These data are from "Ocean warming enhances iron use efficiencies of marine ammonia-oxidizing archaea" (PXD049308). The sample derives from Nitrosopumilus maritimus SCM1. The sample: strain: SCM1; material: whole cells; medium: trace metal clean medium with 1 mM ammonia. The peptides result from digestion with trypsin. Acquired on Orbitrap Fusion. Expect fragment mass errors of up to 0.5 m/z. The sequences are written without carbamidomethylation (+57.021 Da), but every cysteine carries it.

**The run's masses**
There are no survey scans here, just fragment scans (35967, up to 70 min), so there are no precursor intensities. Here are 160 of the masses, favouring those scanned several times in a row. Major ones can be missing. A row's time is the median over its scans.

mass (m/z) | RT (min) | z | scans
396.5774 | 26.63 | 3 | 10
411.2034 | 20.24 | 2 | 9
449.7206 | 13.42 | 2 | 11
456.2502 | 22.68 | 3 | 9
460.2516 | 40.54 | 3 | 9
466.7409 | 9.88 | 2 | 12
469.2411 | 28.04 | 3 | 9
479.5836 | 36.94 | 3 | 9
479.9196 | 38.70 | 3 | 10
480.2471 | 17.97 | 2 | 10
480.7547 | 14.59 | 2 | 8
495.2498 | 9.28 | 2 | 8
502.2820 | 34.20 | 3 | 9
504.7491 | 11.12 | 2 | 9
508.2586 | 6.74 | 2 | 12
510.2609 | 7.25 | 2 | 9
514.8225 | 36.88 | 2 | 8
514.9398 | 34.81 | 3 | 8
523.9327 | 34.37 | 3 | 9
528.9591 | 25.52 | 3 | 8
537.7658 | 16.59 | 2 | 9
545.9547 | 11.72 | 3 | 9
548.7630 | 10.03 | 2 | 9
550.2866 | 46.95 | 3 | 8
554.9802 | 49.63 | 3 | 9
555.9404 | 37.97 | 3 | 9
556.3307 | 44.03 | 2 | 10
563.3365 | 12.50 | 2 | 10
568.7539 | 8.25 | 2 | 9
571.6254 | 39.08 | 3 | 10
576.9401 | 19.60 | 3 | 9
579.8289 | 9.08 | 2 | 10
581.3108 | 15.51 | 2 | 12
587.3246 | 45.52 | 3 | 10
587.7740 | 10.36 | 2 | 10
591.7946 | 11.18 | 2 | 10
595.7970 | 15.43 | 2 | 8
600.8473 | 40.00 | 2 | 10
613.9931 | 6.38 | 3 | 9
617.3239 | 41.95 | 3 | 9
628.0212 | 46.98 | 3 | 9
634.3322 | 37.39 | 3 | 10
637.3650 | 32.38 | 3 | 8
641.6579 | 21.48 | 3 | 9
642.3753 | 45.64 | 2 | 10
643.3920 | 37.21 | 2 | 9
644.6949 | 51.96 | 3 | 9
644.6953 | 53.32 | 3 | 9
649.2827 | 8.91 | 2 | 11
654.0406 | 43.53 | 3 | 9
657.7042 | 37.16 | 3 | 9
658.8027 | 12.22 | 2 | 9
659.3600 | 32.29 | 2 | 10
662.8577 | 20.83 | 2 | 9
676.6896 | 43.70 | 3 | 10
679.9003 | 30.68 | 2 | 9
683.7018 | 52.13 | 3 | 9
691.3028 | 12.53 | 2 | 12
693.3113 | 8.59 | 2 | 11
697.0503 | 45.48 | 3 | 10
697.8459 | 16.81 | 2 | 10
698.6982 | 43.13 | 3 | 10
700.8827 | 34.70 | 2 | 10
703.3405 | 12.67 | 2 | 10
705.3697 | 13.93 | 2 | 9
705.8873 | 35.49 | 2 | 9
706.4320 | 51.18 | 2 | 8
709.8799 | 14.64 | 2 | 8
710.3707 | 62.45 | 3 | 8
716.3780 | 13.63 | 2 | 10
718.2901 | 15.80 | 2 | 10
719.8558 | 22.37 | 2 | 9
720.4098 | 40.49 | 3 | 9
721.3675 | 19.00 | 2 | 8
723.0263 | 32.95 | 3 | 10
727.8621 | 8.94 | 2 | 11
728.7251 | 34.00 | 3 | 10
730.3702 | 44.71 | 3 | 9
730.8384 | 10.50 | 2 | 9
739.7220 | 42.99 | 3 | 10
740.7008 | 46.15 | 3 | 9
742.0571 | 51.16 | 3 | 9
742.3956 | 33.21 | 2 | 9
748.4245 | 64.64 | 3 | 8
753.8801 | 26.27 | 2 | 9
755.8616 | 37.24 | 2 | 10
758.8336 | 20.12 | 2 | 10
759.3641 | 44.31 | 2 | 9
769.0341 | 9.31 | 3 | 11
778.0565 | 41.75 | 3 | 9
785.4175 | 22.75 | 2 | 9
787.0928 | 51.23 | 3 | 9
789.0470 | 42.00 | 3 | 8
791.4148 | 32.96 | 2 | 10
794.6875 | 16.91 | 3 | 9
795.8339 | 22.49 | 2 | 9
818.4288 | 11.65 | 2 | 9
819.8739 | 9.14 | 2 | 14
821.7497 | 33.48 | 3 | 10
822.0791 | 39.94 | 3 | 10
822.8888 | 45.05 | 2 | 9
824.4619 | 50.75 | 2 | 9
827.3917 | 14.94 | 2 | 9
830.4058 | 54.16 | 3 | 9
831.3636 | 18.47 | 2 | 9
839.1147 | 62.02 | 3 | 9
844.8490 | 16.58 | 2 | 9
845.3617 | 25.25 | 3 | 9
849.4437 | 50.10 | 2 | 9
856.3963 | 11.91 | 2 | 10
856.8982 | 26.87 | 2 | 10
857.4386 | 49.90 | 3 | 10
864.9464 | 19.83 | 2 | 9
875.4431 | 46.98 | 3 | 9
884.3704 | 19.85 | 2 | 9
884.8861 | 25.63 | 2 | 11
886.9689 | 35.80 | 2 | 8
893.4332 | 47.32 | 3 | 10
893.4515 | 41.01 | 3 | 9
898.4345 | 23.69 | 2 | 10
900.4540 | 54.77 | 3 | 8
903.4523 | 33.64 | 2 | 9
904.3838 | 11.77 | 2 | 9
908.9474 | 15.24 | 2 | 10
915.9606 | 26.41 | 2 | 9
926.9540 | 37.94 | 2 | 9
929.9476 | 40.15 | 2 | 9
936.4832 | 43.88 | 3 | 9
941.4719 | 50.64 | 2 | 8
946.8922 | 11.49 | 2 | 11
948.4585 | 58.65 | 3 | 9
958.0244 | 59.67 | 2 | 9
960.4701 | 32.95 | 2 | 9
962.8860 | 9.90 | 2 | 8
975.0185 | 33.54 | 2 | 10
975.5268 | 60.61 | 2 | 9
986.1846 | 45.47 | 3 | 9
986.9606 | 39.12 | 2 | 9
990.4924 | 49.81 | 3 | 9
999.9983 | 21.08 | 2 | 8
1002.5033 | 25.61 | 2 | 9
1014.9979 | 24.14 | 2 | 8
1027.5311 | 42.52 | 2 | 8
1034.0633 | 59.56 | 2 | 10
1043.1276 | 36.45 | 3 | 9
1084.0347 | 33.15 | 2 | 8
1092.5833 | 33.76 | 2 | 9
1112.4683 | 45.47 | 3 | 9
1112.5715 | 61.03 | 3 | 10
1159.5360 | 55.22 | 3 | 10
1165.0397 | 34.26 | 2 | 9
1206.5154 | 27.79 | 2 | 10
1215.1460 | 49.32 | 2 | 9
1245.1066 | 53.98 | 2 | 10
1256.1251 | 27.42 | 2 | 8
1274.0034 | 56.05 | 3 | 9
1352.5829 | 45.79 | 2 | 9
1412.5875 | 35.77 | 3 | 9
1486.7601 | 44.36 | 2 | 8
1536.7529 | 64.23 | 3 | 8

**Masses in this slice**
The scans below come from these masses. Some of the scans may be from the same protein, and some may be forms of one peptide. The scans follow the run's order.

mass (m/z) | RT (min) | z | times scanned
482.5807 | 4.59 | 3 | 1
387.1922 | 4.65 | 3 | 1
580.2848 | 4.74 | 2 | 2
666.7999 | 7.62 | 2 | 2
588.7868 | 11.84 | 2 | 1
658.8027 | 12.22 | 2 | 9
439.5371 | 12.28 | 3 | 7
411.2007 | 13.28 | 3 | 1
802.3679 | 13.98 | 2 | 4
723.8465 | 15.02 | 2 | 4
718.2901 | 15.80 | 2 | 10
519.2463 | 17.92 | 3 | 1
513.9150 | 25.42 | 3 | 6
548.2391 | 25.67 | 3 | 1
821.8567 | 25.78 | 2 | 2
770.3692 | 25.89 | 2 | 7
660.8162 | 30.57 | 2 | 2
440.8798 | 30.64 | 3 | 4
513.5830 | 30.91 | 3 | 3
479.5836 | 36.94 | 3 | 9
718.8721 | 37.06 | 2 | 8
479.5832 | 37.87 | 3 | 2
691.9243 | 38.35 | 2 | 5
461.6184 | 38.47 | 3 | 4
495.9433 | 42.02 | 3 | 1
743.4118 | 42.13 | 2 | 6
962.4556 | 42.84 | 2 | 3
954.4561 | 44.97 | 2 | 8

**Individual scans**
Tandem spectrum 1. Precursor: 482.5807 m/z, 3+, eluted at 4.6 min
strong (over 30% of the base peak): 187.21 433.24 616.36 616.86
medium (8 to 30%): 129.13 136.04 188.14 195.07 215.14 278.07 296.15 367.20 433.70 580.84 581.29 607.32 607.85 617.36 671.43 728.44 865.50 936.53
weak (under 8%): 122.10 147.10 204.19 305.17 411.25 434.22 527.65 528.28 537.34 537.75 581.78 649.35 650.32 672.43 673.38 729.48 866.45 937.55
Putative peptide: TIASHASESEKTGK
Estimated confidence: 99%
Assignments:
129.13 → y1-H2O
147.10 → y1
187.21 → a2
204.19 → y2
215.14 → b2
305.17 → y3
433.24 → y4
433.70 → y8++ or b9-H2O++
528.28 → y10-H2O++
537.75 → y10++
580.84 → y11++
581.29 → b6
607.32 → y12-H2O++
616.36 → y12++
649.35 → y6
865.50 → y8
936.53 → y9
937.55 → y9 isotope

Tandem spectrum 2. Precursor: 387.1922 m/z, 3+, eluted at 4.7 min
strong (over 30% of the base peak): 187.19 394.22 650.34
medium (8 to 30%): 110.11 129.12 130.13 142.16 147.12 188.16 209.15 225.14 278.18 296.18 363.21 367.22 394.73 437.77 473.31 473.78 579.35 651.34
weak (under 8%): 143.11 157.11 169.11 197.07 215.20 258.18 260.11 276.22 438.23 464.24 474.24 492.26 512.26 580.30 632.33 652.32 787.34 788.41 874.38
Against scan 1, the neutral mass is about 286.17 Da lighter. Shared peaks include that scan's b2 and y1. Shifted by that mass, divided by the ion's charge: that scan's y6 to 363.21 (y3 here), y8 to 579.35 (y5 here), y9 to 650.34 (y6 here), y10++ to 394.22 (y7++ here), y11++ to 437.77 (y8++ here).
Putative peptide: TIASHASESEK
Estimated confidence: 99%
Assignments:
110.11 → immonium H
129.12 → y1-H2O
147.12 → y1
187.19 → a2
197.07 → b2-H2O
215.20 → b2
276.22 → y2
363.21 → y3
394.22 → y7++
437.77 → y8++
464.24 → y9-H2O++
473.31 → y9++
579.35 → y5
580.30 → y5 isotope
632.33 → y6-H2O
650.34 → y6
651.34 → y6 isotope
787.34 → y7
788.41 → y7 isotope
874.38 → y8

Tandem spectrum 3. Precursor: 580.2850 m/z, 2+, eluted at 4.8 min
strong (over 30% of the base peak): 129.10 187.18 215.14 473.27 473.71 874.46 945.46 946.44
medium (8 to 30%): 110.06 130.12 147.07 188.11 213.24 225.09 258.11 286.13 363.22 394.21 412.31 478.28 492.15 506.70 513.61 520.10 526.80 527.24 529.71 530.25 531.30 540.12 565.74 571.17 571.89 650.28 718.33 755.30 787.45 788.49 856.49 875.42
Same neutral mass as scan 2, in a different charge state and at about the same time. Shared peaks include that scan's b2, y1, y3, y6, y7, y7++, y8 and y9++.
Putative peptide: TIASHASESEK
Estimated confidence: 99%
Assignments:
110.06 → immonium H
129.10 → y1-H2O
147.07 → y1
187.18 → a2
215.14 → b2
258.11 → a3 or y2-H2O
286.13 → b3
363.22 → y3
394.21 → y7++
473.27 → y9++
492.15 → y4
529.71 → y10++
571.17 → parent-H2O++
650.28 → y6
787.45 → y7
874.46 → y8
875.42 → y8 isotope
945.46 → y9
946.44 → y9 isotope

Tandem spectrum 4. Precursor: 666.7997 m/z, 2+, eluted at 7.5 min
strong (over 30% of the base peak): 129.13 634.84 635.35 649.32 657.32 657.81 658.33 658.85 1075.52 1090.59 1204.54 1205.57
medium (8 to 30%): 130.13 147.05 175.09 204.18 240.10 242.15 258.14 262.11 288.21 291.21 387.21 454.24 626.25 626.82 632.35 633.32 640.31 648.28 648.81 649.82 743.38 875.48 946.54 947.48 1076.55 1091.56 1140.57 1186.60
Putative peptide: KSENM(+15.99)SWYSGK
Estimated confidence: 85%
Other candidates: KESNM(+15.99)SWYSGK, 15%
Two adjacent residues could be the other way round.
Assignments for the leading candidate:
129.13 → y1-H2O
147.05 → y1
204.18 → y2
291.21 → y3
454.24 → y4
640.31 → y5
657.81 → parent-H2O++
1186.60 → b10
1204.54 → y10
1205.57 → y10 isotope

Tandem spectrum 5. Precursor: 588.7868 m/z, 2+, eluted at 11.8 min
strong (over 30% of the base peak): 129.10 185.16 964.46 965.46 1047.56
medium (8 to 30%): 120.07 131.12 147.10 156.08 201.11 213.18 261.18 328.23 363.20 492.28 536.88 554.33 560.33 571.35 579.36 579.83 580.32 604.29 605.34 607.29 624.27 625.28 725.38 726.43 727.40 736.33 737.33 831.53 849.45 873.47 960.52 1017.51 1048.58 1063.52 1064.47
Putative peptide: IVDIEDESEK
Estimated confidence: 99%
Assignments:
129.10 → y1-H2O
147.10 → y1
185.16 → a2
213.18 → b2
328.23 → b3
363.20 → y3
492.28 → y4
579.83 → parent-H2O++
607.29 → y5
736.33 → y6
737.33 → y6 isotope
849.45 → y7
873.47 → a8
964.46 → y8
965.46 → y8 isotope
1063.52 → y9
1064.47 → y9 isotope

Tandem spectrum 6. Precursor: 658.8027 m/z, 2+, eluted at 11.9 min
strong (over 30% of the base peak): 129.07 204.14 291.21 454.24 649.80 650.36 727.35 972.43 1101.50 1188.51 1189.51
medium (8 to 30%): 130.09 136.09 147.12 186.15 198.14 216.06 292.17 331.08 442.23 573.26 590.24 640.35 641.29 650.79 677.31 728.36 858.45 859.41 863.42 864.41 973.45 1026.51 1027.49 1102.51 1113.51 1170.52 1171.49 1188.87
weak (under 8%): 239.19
Relative to scan 4, the neutral mass is about 15.99 Da lighter. The peaks in common include scan 4's y1, y2, y3, y4 and y5. Shifted by that mass: scan 4's b10 to 1170.52, y10 to 1188.51.
Putative peptide: KSENMSWYSGK
Estimated confidence: 99%
Assignments:
129.07 → y1-H2O
136.09 → immonium Y
147.12 → y1
186.15 → y2-H2O
198.14 → b2-H2O
204.14 → y2
216.06 → b2
291.21 → y3
442.23 → b4-NH3
454.24 → y4
573.26 → b5-NH3
590.24 → b5
640.35 → y5
649.80 → parent-H2O++
677.31 → b6
727.35 → y6
728.36 → y6 isotope
858.45 → y7
859.41 → y7 isotope
863.42 → b7
864.41 → b7 isotope
972.43 → y8
973.45 → y8 isotope
1026.51 → b8
1027.49 → b8 isotope
1101.50 → y9
1102.51 → y9 isotope
1113.51 → b9
1170.52 → b10
1171.49 → y10-NH3
1188.51 → y10

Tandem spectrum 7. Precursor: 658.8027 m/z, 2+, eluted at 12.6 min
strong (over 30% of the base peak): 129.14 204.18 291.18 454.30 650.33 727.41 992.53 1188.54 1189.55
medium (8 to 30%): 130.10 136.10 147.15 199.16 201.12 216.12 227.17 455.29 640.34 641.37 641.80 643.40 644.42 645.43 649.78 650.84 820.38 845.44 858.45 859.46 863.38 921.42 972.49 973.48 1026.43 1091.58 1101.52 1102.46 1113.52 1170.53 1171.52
The same precursor as scan 6. Shared peaks include scan 6's y3, y4, y5, y6, y7, y8, y9 and y10.
Putative peptide: KSENMSWYSGK
Estimated confidence: 99%
Assignments:
129.14 → y1-H2O
136.10 → immonium Y
147.15 → y1
199.16 → b2-NH3
204.18 → y2
216.12 → b2
291.18 → y3
454.30 → y4
455.29 → y4 isotope
640.34 → y5
649.78 → parent-H2O++
727.41 → y6
845.44 → b7-H2O
858.45 → y7
863.38 → b7
972.49 → y8
973.48 → y8 isotope
1026.43 → b8
1101.52 → y9
1102.46 → y9 isotope
1113.52 → b9
1170.53 → b10
1188.54 → y10
1189.55 → y10 isotope

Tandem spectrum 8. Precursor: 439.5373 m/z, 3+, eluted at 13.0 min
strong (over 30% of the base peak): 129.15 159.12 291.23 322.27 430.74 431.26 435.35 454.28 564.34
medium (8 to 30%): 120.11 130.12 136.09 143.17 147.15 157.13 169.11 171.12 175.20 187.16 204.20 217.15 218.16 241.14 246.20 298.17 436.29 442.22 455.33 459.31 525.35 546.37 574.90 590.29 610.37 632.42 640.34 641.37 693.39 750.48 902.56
The same neutral mass as scan 6, in a different charge state. Shared peaks include that scan's b5, y1, y2, y3, y4 and y5.
Putative peptide: KSENMSWYSGK
Estimated confidence: 99%
Assignments:
129.15 → y1-H2O
136.09 → immonium Y
147.15 → y1
159.12 → immonium W
187.16 → y2-NH3
204.20 → y2
291.23 → y3
431.26 → a4
442.22 → b4-NH3
454.28 → y4
455.33 → y4 isotope
459.31 → b4
590.29 → b5
640.34 → y5
641.37 → y5 isotope

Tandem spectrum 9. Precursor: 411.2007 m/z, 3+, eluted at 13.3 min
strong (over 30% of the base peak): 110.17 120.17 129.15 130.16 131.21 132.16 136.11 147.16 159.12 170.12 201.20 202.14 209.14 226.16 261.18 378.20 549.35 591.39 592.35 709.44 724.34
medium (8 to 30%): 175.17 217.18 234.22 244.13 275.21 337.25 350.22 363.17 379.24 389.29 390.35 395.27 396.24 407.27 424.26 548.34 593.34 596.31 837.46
Putative peptide: WAHIGAGDYNK
Estimated confidence: 99%
Assignments:
110.17 → immonium H
129.15 → y1-H2O
136.11 → immonium Y
147.16 → y1
159.12 → immonium W
244.13 → y2-NH3
261.18 → y2
395.27 → b3
407.27 → y3-NH3
424.26 → y3
596.31 → y5
724.34 → y7
837.46 → y8

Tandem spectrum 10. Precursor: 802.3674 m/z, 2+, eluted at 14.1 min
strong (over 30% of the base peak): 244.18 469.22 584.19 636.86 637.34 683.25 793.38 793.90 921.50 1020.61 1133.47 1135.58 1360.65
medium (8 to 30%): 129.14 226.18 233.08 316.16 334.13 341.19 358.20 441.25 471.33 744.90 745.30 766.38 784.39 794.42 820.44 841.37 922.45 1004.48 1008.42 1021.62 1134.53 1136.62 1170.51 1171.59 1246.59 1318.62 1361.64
Putative peptide: DSEHDVTGYELNPK
Estimated confidence: 99%
Assignments:
129.14 → y1-H2O
226.18 → y2-H2O
244.18 → y2
341.19 → y3-NH3
358.20 → y3
441.25 → a4
469.22 → b4
471.33 → y4
584.19 → b5
636.86 → y11++
683.25 → b6
744.90 → y13++
766.38 → b7-H2O
784.39 → b7
793.38 → parent-H2O++
820.44 → y7
841.37 → b8
921.50 → y8
922.45 → y8 isotope
1004.48 → b9
1020.61 → y9
1021.62 → y9 isotope
1133.47 → b10
1134.53 → b10 isotope
1135.58 → y10
1136.62 → y10 isotope
1246.59 → b11
1360.65 → b12
1361.64 → b12 isotope

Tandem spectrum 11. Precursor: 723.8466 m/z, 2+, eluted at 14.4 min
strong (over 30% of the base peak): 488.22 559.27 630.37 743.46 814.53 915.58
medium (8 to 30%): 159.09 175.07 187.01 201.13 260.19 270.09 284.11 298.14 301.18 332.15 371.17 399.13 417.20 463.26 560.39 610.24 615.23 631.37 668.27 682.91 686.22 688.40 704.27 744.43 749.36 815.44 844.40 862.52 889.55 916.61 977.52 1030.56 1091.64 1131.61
Putative peptide: EGETDTAIAAGGQAR
Estimated confidence: 99%
Assignments:
159.09 → a2
175.07 → y1
187.01 → b2
298.14 → b3-H2O
399.13 → b4-H2O
417.20 → b4
488.22 → y5
559.27 → y6
560.39 → y6 isotope
615.23 → b6-H2O
630.37 → y7
631.37 → y7 isotope
686.22 → b7-H2O
704.27 → b7
743.46 → y8
744.43 → y8 isotope
814.53 → y9
815.44 → y9 isotope
915.58 → y10
916.61 → y10 isotope
1030.56 → y11
1131.61 → y12

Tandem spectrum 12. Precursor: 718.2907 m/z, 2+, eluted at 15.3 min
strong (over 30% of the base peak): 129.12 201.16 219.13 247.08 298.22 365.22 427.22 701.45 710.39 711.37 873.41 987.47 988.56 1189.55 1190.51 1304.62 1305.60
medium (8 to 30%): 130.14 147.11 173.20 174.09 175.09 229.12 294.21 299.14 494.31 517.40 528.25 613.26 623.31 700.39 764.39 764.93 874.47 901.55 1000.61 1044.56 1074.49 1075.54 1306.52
Putative peptide: MDDSNYSEEAFK
Estimated confidence: 99%
Assignments:
129.12 → y1-H2O
147.11 → y1
219.13 → a2
229.12 → b2-H2O
247.08 → b2
294.21 → y2
365.22 → y3
494.31 → y4
623.31 → y5
710.39 → y6
711.37 → y6 isotope
873.41 → y7
987.47 → y8
988.56 → y8 isotope
1074.49 → y9
1075.54 → y9 isotope
1189.55 → y10
1190.51 → y10 isotope
1304.62 → y11
1305.60 → y11 isotope

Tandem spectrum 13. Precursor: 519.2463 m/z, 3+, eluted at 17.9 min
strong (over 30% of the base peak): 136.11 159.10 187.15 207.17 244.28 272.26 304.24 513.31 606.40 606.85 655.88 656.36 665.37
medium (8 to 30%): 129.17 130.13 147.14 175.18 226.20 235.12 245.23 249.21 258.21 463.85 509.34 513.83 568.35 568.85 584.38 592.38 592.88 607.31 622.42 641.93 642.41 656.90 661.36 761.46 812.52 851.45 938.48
Putative peptide: YAWVM(+15.99)DNIKDER
Estimated confidence: 90%
Assignments:
136.11 → immonium Y
159.10 → immonium W
175.18 → y1
207.17 → a2
235.12 → b2
304.24 → y2
513.31 → parent-H2O+++
568.35 → y9++
642.41 → y5-H2O
661.36 → y10++

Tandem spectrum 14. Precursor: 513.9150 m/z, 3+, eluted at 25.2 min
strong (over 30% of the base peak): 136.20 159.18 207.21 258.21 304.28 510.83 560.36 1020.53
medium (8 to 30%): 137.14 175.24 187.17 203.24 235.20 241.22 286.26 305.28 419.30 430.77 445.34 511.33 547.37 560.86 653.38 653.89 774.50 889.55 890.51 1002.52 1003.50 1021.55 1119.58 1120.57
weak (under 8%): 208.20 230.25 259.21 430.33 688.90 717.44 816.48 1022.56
Compared with scan 13, this peptide measures about 15.99 Da lighter. The peaks in common include scan 13's b2, y1 and y2. Shifted by that mass, divided by the ion's charge: that scan's y9++ to 560.36, y10++ to 653.38.
Putative peptide: YAWVMDNIKDER
Estimated confidence: 99%
Assignments:
136.20 → immonium Y
159.18 → immonium W
175.24 → y1
207.21 → a2
235.20 → b2
286.26 → y2-H2O
304.28 → y2
419.30 → y3
445.34 → y7++
510.83 → y8++
547.37 → y4
560.36 → y9++
653.38 → y10++
688.90 → y11++
774.50 → y6
889.55 → y7
890.51 → y7 isotope
1002.52 → y8-H2O
1003.50 → y8-NH3
1020.53 → y8
1021.55 → y8 isotope
1119.58 → y9
1120.57 → y9 isotope

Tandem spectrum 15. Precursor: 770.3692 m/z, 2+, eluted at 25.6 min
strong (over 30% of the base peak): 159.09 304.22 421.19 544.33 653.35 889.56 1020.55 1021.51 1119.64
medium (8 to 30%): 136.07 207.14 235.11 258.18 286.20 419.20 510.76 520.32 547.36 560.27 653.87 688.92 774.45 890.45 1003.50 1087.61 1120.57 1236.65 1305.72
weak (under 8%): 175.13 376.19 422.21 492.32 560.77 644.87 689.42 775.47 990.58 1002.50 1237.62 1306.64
The same neutral mass as scan 14, at another charge and at about the same time. Recurring here: that scan's y6, y7, y8, y8++, y9, y9++, y10++ and y11++.
Putative peptide: YAWVMDNIKDER
Estimated confidence: 99%
Assignments:
159.09 → immonium W
175.13 → y1
207.14 → a2
235.11 → b2
286.20 → y2-H2O
304.22 → y2
419.20 → y3
421.19 → b3
422.21 → b3 isotope
492.32 → a4
510.76 → y8++
520.32 → b4
547.36 → y4
560.27 → y9++
653.35 → y10++
688.92 → y11++
774.45 → y6
775.47 → y6 isotope
889.56 → y7
890.45 → y7 isotope
1002.50 → y8-H2O
1003.50 → y8-NH3
1020.55 → y8
1021.51 → y8 isotope
1119.64 → y9
1120.57 → y9 isotope
1236.65 → b10
1237.62 → b10 isotope
1305.72 → y10
1306.64 → y10 isotope

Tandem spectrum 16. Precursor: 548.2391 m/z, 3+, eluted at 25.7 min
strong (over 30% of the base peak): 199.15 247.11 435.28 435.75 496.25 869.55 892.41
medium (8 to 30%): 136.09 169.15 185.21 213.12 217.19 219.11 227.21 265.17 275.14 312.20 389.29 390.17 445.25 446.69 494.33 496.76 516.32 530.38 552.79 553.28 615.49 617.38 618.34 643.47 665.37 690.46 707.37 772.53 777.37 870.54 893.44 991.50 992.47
Putative peptide: EYDMIVDCTGFHR
Estimated confidence: 99%
Assignments:
136.09 → immonium Y
265.17 → a2
275.14 → b2-H2O
312.20 → y2
389.29 → y6++
390.17 → b3-H2O
446.69 → y7++
496.25 → y8++
516.32 → y4
552.79 → y9++
617.38 → y5
777.37 → y6
892.41 → y7
893.44 → y7 isotope
991.50 → y8
992.47 → y8 isotope

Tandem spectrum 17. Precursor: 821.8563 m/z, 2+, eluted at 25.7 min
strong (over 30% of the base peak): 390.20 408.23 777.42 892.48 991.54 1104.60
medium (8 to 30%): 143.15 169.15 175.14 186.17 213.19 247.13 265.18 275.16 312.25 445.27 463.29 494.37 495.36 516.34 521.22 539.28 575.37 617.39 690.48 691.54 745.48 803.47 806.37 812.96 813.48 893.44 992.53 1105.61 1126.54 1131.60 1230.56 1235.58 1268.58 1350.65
Same neutral mass as scan 16, at another charge and at about the same time. The peaks in common include scan 16's y2, y4, y5, y6, y7 and y8.
Putative peptide: EYDMIVDCTGFHR
Estimated confidence: 99%
Assignments:
175.14 → y1
265.18 → a2
275.16 → b2-H2O
312.25 → y2
390.20 → b3-H2O
408.23 → b3
516.34 → y4
521.22 → b4-H2O
539.28 → b4
617.39 → y5
777.42 → y6
812.96 → parent-H2O++
892.48 → y7
893.44 → y7 isotope
991.54 → y8
992.53 → y8 isotope
1104.60 → y9
1105.61 → y9 isotope
1235.58 → y10
1350.65 → y11

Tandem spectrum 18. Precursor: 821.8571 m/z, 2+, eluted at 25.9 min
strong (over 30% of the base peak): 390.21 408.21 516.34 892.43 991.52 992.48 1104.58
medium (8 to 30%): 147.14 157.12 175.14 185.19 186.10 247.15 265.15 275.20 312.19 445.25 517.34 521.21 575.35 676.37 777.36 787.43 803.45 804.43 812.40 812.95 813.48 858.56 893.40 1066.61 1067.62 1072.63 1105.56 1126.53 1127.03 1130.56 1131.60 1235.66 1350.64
Same precursor as scan 17 and at about the same time. Recurring here: that scan's y2, y4, y6, y7, y8, y9, y10 and y11.
Putative peptide: EYDMIVDCTGFHR
Estimated confidence: 99%
Assignments:
157.12 → y1-H2O
175.14 → y1
265.15 → a2
275.20 → b2-H2O
312.19 → y2
390.21 → b3-H2O
408.21 → b3
516.34 → y4
517.34 → y4 isotope
521.21 → b4-H2O
777.36 → y6
812.95 → parent-H2O++
892.43 → y7
893.40 → y7 isotope
991.52 → y8
992.48 → y8 isotope
1104.58 → y9
1105.56 → y9 isotope
1235.66 → y10
1350.64 → y11

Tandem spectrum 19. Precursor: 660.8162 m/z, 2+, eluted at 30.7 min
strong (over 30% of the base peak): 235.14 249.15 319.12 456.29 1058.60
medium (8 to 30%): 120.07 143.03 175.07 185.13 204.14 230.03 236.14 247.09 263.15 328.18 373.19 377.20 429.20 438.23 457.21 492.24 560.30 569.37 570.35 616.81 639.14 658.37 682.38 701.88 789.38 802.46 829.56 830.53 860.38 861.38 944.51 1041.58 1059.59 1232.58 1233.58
Putative peptide: DFNDFLIHDGK
Estimated confidence: 99%
Assignments:
120.07 → immonium F
204.14 → y2
235.14 → a2
263.15 → b2
319.12 → y3
377.20 → b3
438.23 → y4-H2O
456.29 → y4
457.21 → y4 isotope
492.24 → b4
569.37 → y5
570.35 → y5 isotope
639.14 → b5
682.38 → y6
829.56 → y7
830.53 → y7 isotope
944.51 → y8
1041.58 → y9-NH3
1058.60 → y9
1059.59 → y9 isotope

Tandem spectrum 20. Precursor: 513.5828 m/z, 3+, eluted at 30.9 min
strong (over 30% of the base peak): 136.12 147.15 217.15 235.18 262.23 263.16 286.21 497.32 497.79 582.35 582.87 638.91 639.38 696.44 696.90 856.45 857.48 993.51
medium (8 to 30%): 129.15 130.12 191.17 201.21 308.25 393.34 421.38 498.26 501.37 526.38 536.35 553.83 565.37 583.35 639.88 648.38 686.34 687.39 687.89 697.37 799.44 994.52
Putative peptide: FDIGLHGLCTYDK
Estimated confidence: 99%
Assignments:
129.15 → y1-H2O
136.12 → immonium Y
147.15 → y1
235.18 → a2
262.23 → y2
263.16 → b2
497.32 → y8++
526.38 → y4
553.83 → y9++
582.35 → y10++
638.91 → y11++
686.34 → y5
696.44 → y12++
799.44 → y6
856.45 → y7
857.48 → y7 isotope
993.51 → y8
994.52 → y8 isotope

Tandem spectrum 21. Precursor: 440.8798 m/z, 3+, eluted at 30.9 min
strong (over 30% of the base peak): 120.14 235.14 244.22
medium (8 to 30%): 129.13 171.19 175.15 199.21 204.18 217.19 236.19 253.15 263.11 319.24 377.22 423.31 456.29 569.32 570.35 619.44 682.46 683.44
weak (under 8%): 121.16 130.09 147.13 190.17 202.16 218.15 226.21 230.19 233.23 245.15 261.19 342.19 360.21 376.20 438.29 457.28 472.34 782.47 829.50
Same neutral mass as scan 19, in a different charge state and at about the same time. Shared peaks include scan 19's b2, b3, y2, y3, y4, y5, y6 and y7.
Putative peptide: DFNDFLIHDGK
Estimated confidence: 99%
Assignments:
120.14 → immonium F
129.13 → y1-H2O
147.13 → y1
204.18 → y2
235.14 → a2
263.11 → b2
319.24 → y3
360.21 → b3-NH3
377.22 → b3
438.29 → y4-H2O
456.29 → y4
457.28 → y4 isotope
569.32 → y5
682.46 → y6
829.50 → y7

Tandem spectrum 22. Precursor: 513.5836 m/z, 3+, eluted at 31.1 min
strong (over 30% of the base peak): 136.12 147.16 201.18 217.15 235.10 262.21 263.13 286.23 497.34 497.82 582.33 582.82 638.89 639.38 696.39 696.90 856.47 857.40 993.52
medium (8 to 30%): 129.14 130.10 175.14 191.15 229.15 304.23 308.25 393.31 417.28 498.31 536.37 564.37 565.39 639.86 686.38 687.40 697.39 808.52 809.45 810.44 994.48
The same precursor as scan 20 and at about the same time. Shared peaks include scan 20's y2, y5, y7, y8, y8++, y10++, y11++ and y12++.
Putative peptide: FDIGLHGLCTYDK
Estimated confidence: 99%
Assignments:
129.14 → y1-H2O
136.12 → immonium Y
147.16 → y1
235.10 → a2
262.21 → y2
263.13 → b2
497.34 → y8++
582.33 → y10++
638.89 → y11++
686.38 → y5
696.39 → y12++
856.47 → y7
857.40 → y7 isotope
993.52 → y8
994.48 → y8 isotope

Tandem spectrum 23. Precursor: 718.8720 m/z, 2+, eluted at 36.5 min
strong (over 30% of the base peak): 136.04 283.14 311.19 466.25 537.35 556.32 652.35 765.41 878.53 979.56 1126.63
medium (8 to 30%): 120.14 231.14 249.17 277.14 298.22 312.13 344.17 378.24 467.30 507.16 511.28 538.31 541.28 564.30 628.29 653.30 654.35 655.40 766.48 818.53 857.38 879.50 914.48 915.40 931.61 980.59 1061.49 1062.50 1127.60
Putative peptide: YFFTLIDAPGHR
Estimated confidence: 99%
Assignments:
120.14 → immonium F
283.14 → a2
311.19 → b2
466.25 → y4
467.30 → y4 isotope
537.35 → y5
538.31 → y5 isotope
541.28 → b4-H2O
564.30 → y10++
652.35 → y6
653.30 → y6 isotope
765.41 → y7
766.48 → y7 isotope
878.53 → y8
879.50 → y8 isotope
979.56 → y9
980.59 → y9 isotope
1126.63 → y10
1127.60 → y10 isotope

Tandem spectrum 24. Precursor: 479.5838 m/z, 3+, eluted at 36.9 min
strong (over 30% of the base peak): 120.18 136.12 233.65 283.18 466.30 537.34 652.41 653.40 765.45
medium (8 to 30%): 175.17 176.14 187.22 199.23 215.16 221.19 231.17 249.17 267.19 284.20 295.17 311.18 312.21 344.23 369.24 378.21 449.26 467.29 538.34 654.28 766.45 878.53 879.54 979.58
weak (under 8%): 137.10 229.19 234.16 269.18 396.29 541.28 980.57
Same neutral mass as scan 23, at another charge and at about the same time. Shared peaks include scan 23's b2, y4, y5, y6, y7, y8 and y9.
Putative peptide: YFFTLIDAPGHR
Estimated confidence: 99%
Assignments:
120.18 → immonium F
136.12 → immonium Y
175.17 → y1
233.65 → y4++
269.18 → y5++
283.18 → a2
295.17 → y2-NH3
311.18 → b2
312.21 → y2
369.24 → y3
449.26 → y4-NH3
466.30 → y4
467.29 → y4 isotope
537.34 → y5
538.34 → y5 isotope
541.28 → b4-H2O
652.41 → y6
653.40 → y6 isotope
765.45 → y7
766.45 → y7 isotope
878.53 → y8
879.54 → y8 isotope
979.58 → y9
980.57 → y9 isotope

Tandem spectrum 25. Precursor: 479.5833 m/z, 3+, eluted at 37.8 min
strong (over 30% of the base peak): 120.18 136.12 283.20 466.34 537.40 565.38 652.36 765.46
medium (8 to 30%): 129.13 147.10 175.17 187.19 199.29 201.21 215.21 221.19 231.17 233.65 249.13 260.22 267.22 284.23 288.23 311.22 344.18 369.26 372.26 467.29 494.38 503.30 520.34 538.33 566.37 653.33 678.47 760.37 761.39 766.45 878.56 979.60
The same neutral mass as scan 23, in a different charge state. The peaks in common include scan 23's b2, y4, y5, y6, y7, y8 and y9.
Putative peptide: YFFTLIDAPGHR
Estimated confidence: 99%
Assignments:
120.18 → immonium F
136.12 → immonium Y
175.17 → y1
233.65 → y4++
283.20 → a2
311.22 → b2
369.26 → y3
466.34 → y4
467.29 → y4 isotope
520.34 → y5-NH3
537.40 → y5
538.33 → y5 isotope
652.36 → y6
653.33 → y6 isotope
765.46 → y7
766.45 → y7 isotope
878.56 → y8
979.60 → y9

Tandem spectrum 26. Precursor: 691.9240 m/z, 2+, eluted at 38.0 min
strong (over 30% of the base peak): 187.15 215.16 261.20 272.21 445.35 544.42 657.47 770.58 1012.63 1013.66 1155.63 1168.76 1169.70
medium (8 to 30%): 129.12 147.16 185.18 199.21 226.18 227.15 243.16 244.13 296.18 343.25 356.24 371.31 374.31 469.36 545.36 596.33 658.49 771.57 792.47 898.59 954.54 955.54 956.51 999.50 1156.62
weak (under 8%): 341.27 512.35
Putative peptide: TLGVNQLIVAINK
Estimated confidence: 99%
Assignments:
129.12 → y1-H2O
147.16 → y1
187.15 → a2
215.16 → b2
243.16 → y2-H2O
244.13 → a3 or y2-NH3
261.20 → y2
272.21 → b3
343.25 → a4
356.24 → y3-H2O
371.31 → b4
374.31 → y3
445.35 → y4
544.42 → y5
545.36 → y5 isotope
596.33 → b6-NH3
657.47 → y6
658.49 → y6 isotope
770.58 → y7
771.57 → y7 isotope
898.59 → y8
1012.63 → y9
1013.66 → y9 isotope
1168.76 → y11
1169.70 → y11 isotope

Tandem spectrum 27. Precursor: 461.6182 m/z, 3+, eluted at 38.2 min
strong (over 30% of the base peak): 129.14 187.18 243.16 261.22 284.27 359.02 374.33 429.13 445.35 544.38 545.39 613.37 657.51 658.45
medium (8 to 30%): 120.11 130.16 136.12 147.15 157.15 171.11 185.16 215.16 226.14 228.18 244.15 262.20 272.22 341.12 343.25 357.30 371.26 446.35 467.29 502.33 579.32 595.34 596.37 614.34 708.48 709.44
The same neutral mass as scan 26, in a different charge state and at about the same time. Shared peaks include scan 26's b3, b4, y1, y2, y3, y4, y5 and y6.
Putative peptide: TLGVNQLIVAINK
Estimated confidence: 99%
Assignments:
129.14 → y1-H2O
147.15 → y1
187.18 → a2
215.16 → b2
243.16 → y2-H2O
261.22 → y2
272.22 → b3
343.25 → a4
357.30 → y3-NH3
371.26 → b4
374.33 → y3
445.35 → y4
446.35 → y4 isotope
467.29 → b5-H2O
544.38 → y5
545.39 → y5 isotope
595.34 → b6-H2O
596.37 → b6-NH3
613.37 → b6
614.34 → b6 isotope
657.51 → y6
658.45 → y6 isotope
708.48 → b7-H2O

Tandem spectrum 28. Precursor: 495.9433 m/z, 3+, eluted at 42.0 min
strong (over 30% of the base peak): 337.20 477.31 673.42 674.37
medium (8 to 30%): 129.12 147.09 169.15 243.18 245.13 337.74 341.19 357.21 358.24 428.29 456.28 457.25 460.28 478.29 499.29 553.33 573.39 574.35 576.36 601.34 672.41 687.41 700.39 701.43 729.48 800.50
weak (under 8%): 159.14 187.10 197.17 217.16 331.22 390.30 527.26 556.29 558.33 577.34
Putative peptide: LENVPFIPVSGWK
Estimated confidence: 99%
Assignments:
129.12 → y1-H2O
147.09 → y1
159.14 → immonium W
243.18 → b2
337.20 → y6++
357.21 → b3
390.30 → y3
428.29 → a4
456.28 → b4
457.25 → b4 isotope
460.28 → y4-NH3
477.31 → y4
478.29 → y4 isotope
553.33 → b5
556.29 → y10-H2O++
558.33 → y5-H2O
576.36 → y5
673.42 → y6
674.37 → y6 isotope
700.39 → b6
701.43 → b6 isotope

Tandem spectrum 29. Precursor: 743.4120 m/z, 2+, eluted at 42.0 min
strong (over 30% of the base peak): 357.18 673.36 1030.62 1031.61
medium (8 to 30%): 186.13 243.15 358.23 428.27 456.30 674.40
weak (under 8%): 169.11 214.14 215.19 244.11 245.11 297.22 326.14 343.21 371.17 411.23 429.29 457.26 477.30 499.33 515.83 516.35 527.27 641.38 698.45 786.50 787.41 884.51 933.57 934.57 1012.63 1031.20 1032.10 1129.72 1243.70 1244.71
The same neutral mass as scan 28, at another charge and at about the same time. Recurring here: scan 28's b2, b3, b4, y4 and y6.
Putative peptide: LENVPFIPVSGWK
Estimated confidence: 99%
Assignments:
215.19 → a2
243.15 → b2
357.18 → b3
358.23 → b3 isotope
428.27 → a4
456.30 → b4
457.26 → b4 isotope
477.30 → y4
515.83 → y9++
673.36 → y6
674.40 → y6 isotope
786.50 → y7
787.41 → y7 isotope
933.57 → y8
934.57 → y8 isotope
1012.63 → y9-H2O
1030.62 → y9
1129.72 → y10
1243.70 → y11
1244.71 → y11 isotope

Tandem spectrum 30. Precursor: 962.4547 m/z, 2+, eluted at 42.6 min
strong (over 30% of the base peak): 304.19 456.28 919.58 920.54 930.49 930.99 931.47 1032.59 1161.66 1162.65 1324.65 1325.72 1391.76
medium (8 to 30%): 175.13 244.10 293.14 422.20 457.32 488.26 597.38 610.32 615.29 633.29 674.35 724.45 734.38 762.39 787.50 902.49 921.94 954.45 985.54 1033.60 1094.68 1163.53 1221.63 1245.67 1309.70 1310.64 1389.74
Putative peptide: STTMGHFLM(+15.99)DLGVVDER
Estimated confidence: 90%
Assignments:
175.13 → y1
304.19 → y2
597.38 → b6-H2O
615.29 → b6
674.35 → y6
734.38 → a7
762.39 → b7
787.50 → y7
902.49 → y8
1162.65 → y10
1163.53 → y10 isotope
1309.70 → y11

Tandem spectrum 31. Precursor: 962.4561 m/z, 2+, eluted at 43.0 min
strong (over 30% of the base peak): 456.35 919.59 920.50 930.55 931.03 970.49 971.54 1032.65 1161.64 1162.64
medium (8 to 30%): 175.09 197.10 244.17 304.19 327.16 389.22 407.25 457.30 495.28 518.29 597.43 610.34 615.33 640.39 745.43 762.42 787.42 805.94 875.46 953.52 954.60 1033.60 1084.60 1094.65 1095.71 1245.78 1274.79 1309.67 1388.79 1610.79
The same precursor as scan 30 and at about the same time. Shared peaks include scan 30's b6, b7, y1, y2, y7, y10 and y11.
Putative peptide: STTMGHFLM(+15.99)DLGVVDER
Estimated confidence: 90%
Assignments:
175.09 → y1
304.19 → y2
518.29 → y4
597.43 → b6-H2O
615.33 → b6
762.42 → b7
787.42 → y7
875.46 → b8
953.52 → parent-H2O++
1162.64 → y10
1309.67 → y11
1388.79 → b13-H2O

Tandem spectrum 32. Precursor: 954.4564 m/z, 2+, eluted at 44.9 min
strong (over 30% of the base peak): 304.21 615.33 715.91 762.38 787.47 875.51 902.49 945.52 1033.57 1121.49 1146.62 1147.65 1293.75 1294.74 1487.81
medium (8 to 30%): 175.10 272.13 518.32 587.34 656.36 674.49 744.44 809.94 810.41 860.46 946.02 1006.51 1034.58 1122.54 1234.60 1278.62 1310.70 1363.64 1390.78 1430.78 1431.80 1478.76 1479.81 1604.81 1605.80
Relative to scan 30, this peptide measures about 16.00 Da lighter. The peaks in common include that scan's b6, b7, y1, y2, y6, y7 and y8. Moved by the same mass: that scan's y10 to 1146.62, y11 to 1293.75.
Putative peptide: STTMGHFLMDLGVVDER
Estimated confidence: 99%
Assignments:
175.10 → y1
272.13 → b3-H2O
304.21 → y2
518.32 → y4
587.34 → a6
615.33 → b6
656.36 → y6-H2O
674.49 → y6
715.91 → y12++
744.44 → b7-H2O or y13++
762.38 → b7
787.47 → y7
809.94 → y14++
860.46 → y15++
875.51 → b8
902.49 → y8
945.52 → parent-H2O++
1006.51 → b9
1033.57 → y9
1034.58 → y9 isotope
1121.49 → b10
1122.54 → b10 isotope
1146.62 → y10
1147.65 → y10 isotope
1234.60 → b11
1293.75 → y11
1294.74 → y11 isotope
1390.78 → b13
1430.78 → y12
1431.80 → y12 isotope
1487.81 → y13
1604.81 → b15
1605.80 → b15 isotope

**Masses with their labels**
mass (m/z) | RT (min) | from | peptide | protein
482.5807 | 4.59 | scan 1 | TIASHASESEKTGK | tuf
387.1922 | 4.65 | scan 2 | TIASHASESEK | tuf
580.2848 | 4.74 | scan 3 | TIASHASESEK | tuf
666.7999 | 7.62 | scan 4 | KSENM(+15.99)SWYSGK | tuf
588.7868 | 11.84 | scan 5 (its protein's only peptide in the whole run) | IVDIEDESEK | Uncharacterized protein (A9A4F8) (rests on one peptide)
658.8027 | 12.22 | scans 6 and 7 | KSENMSWYSGK | tuf
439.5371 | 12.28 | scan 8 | KSENMSWYSGK | tuf
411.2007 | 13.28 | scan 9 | WAHIGAGDYNK | Dehydrogenase (Flavoprotein)-like protein (A9A471)
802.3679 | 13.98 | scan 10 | DSEHDVTGYELNPK | Dehydrogenase (Flavoprotein)-like protein (A9A471)
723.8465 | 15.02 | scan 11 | EGETDTAIAAGGQAR | tuf
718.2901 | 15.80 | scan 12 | MDDSNYSEEAFK | tuf
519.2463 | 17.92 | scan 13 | YAWVM(+15.99)DNIKDER | tuf
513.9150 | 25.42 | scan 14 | YAWVMDNIKDER | tuf
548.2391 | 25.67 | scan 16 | EYDMIVDCTGFHR | Dehydrogenase (Flavoprotein)-like protein (A9A471)
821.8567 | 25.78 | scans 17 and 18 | EYDMIVDCTGFHR | Dehydrogenase (Flavoprotein)-like protein (A9A471)
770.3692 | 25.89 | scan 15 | YAWVMDNIKDER | tuf
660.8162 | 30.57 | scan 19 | DFNDFLIHDGK | Dehydrogenase (Flavoprotein)-like protein (A9A471)
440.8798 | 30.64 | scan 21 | DFNDFLIHDGK | Dehydrogenase (Flavoprotein)-like protein (A9A471)
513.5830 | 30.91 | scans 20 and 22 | FDIGLHGLCTYDK | Dehydrogenase (Flavoprotein)-like protein (A9A471)
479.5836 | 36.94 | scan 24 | YFFTLIDAPGHR | tuf
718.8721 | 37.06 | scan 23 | YFFTLIDAPGHR | tuf
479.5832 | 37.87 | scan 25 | YFFTLIDAPGHR | tuf
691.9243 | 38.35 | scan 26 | TLGVNQLIVAINK | tuf
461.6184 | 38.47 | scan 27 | TLGVNQLIVAINK | tuf
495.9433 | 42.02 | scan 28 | LENVPFIPVSGWK | tuf
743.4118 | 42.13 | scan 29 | LENVPFIPVSGWK | tuf
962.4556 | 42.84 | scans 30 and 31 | STTMGHFLM(+15.99)DLGVVDER | tuf
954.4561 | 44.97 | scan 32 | STTMGHFLMDLGVVDER | tuf

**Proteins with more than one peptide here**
- Scans 1, 2, 3, 4, 6, 7, 8, 11, 12, 13, 14, 15, 23, 24, 25, 26, 27, 28, 29, 30, 31 and 32: 10 peptides of Elongation factor 1-alpha (tuf, A9A3J8). These scans cover residues 20-50, 56-67, 85-96, 120-134, 142-166, 183-195 and 202-212 of its 432 residues.
- Scans 9, 10, 16, 17, 18, 19, 20, 21 and 22: 5 peptides of Dehydrogenase (Flavoprotein)-like protein (Nmar_0359, A9A471). These scans cover residues 16-29, 55-65, 77-89, 116-128 and 179-189 of its 332 residues.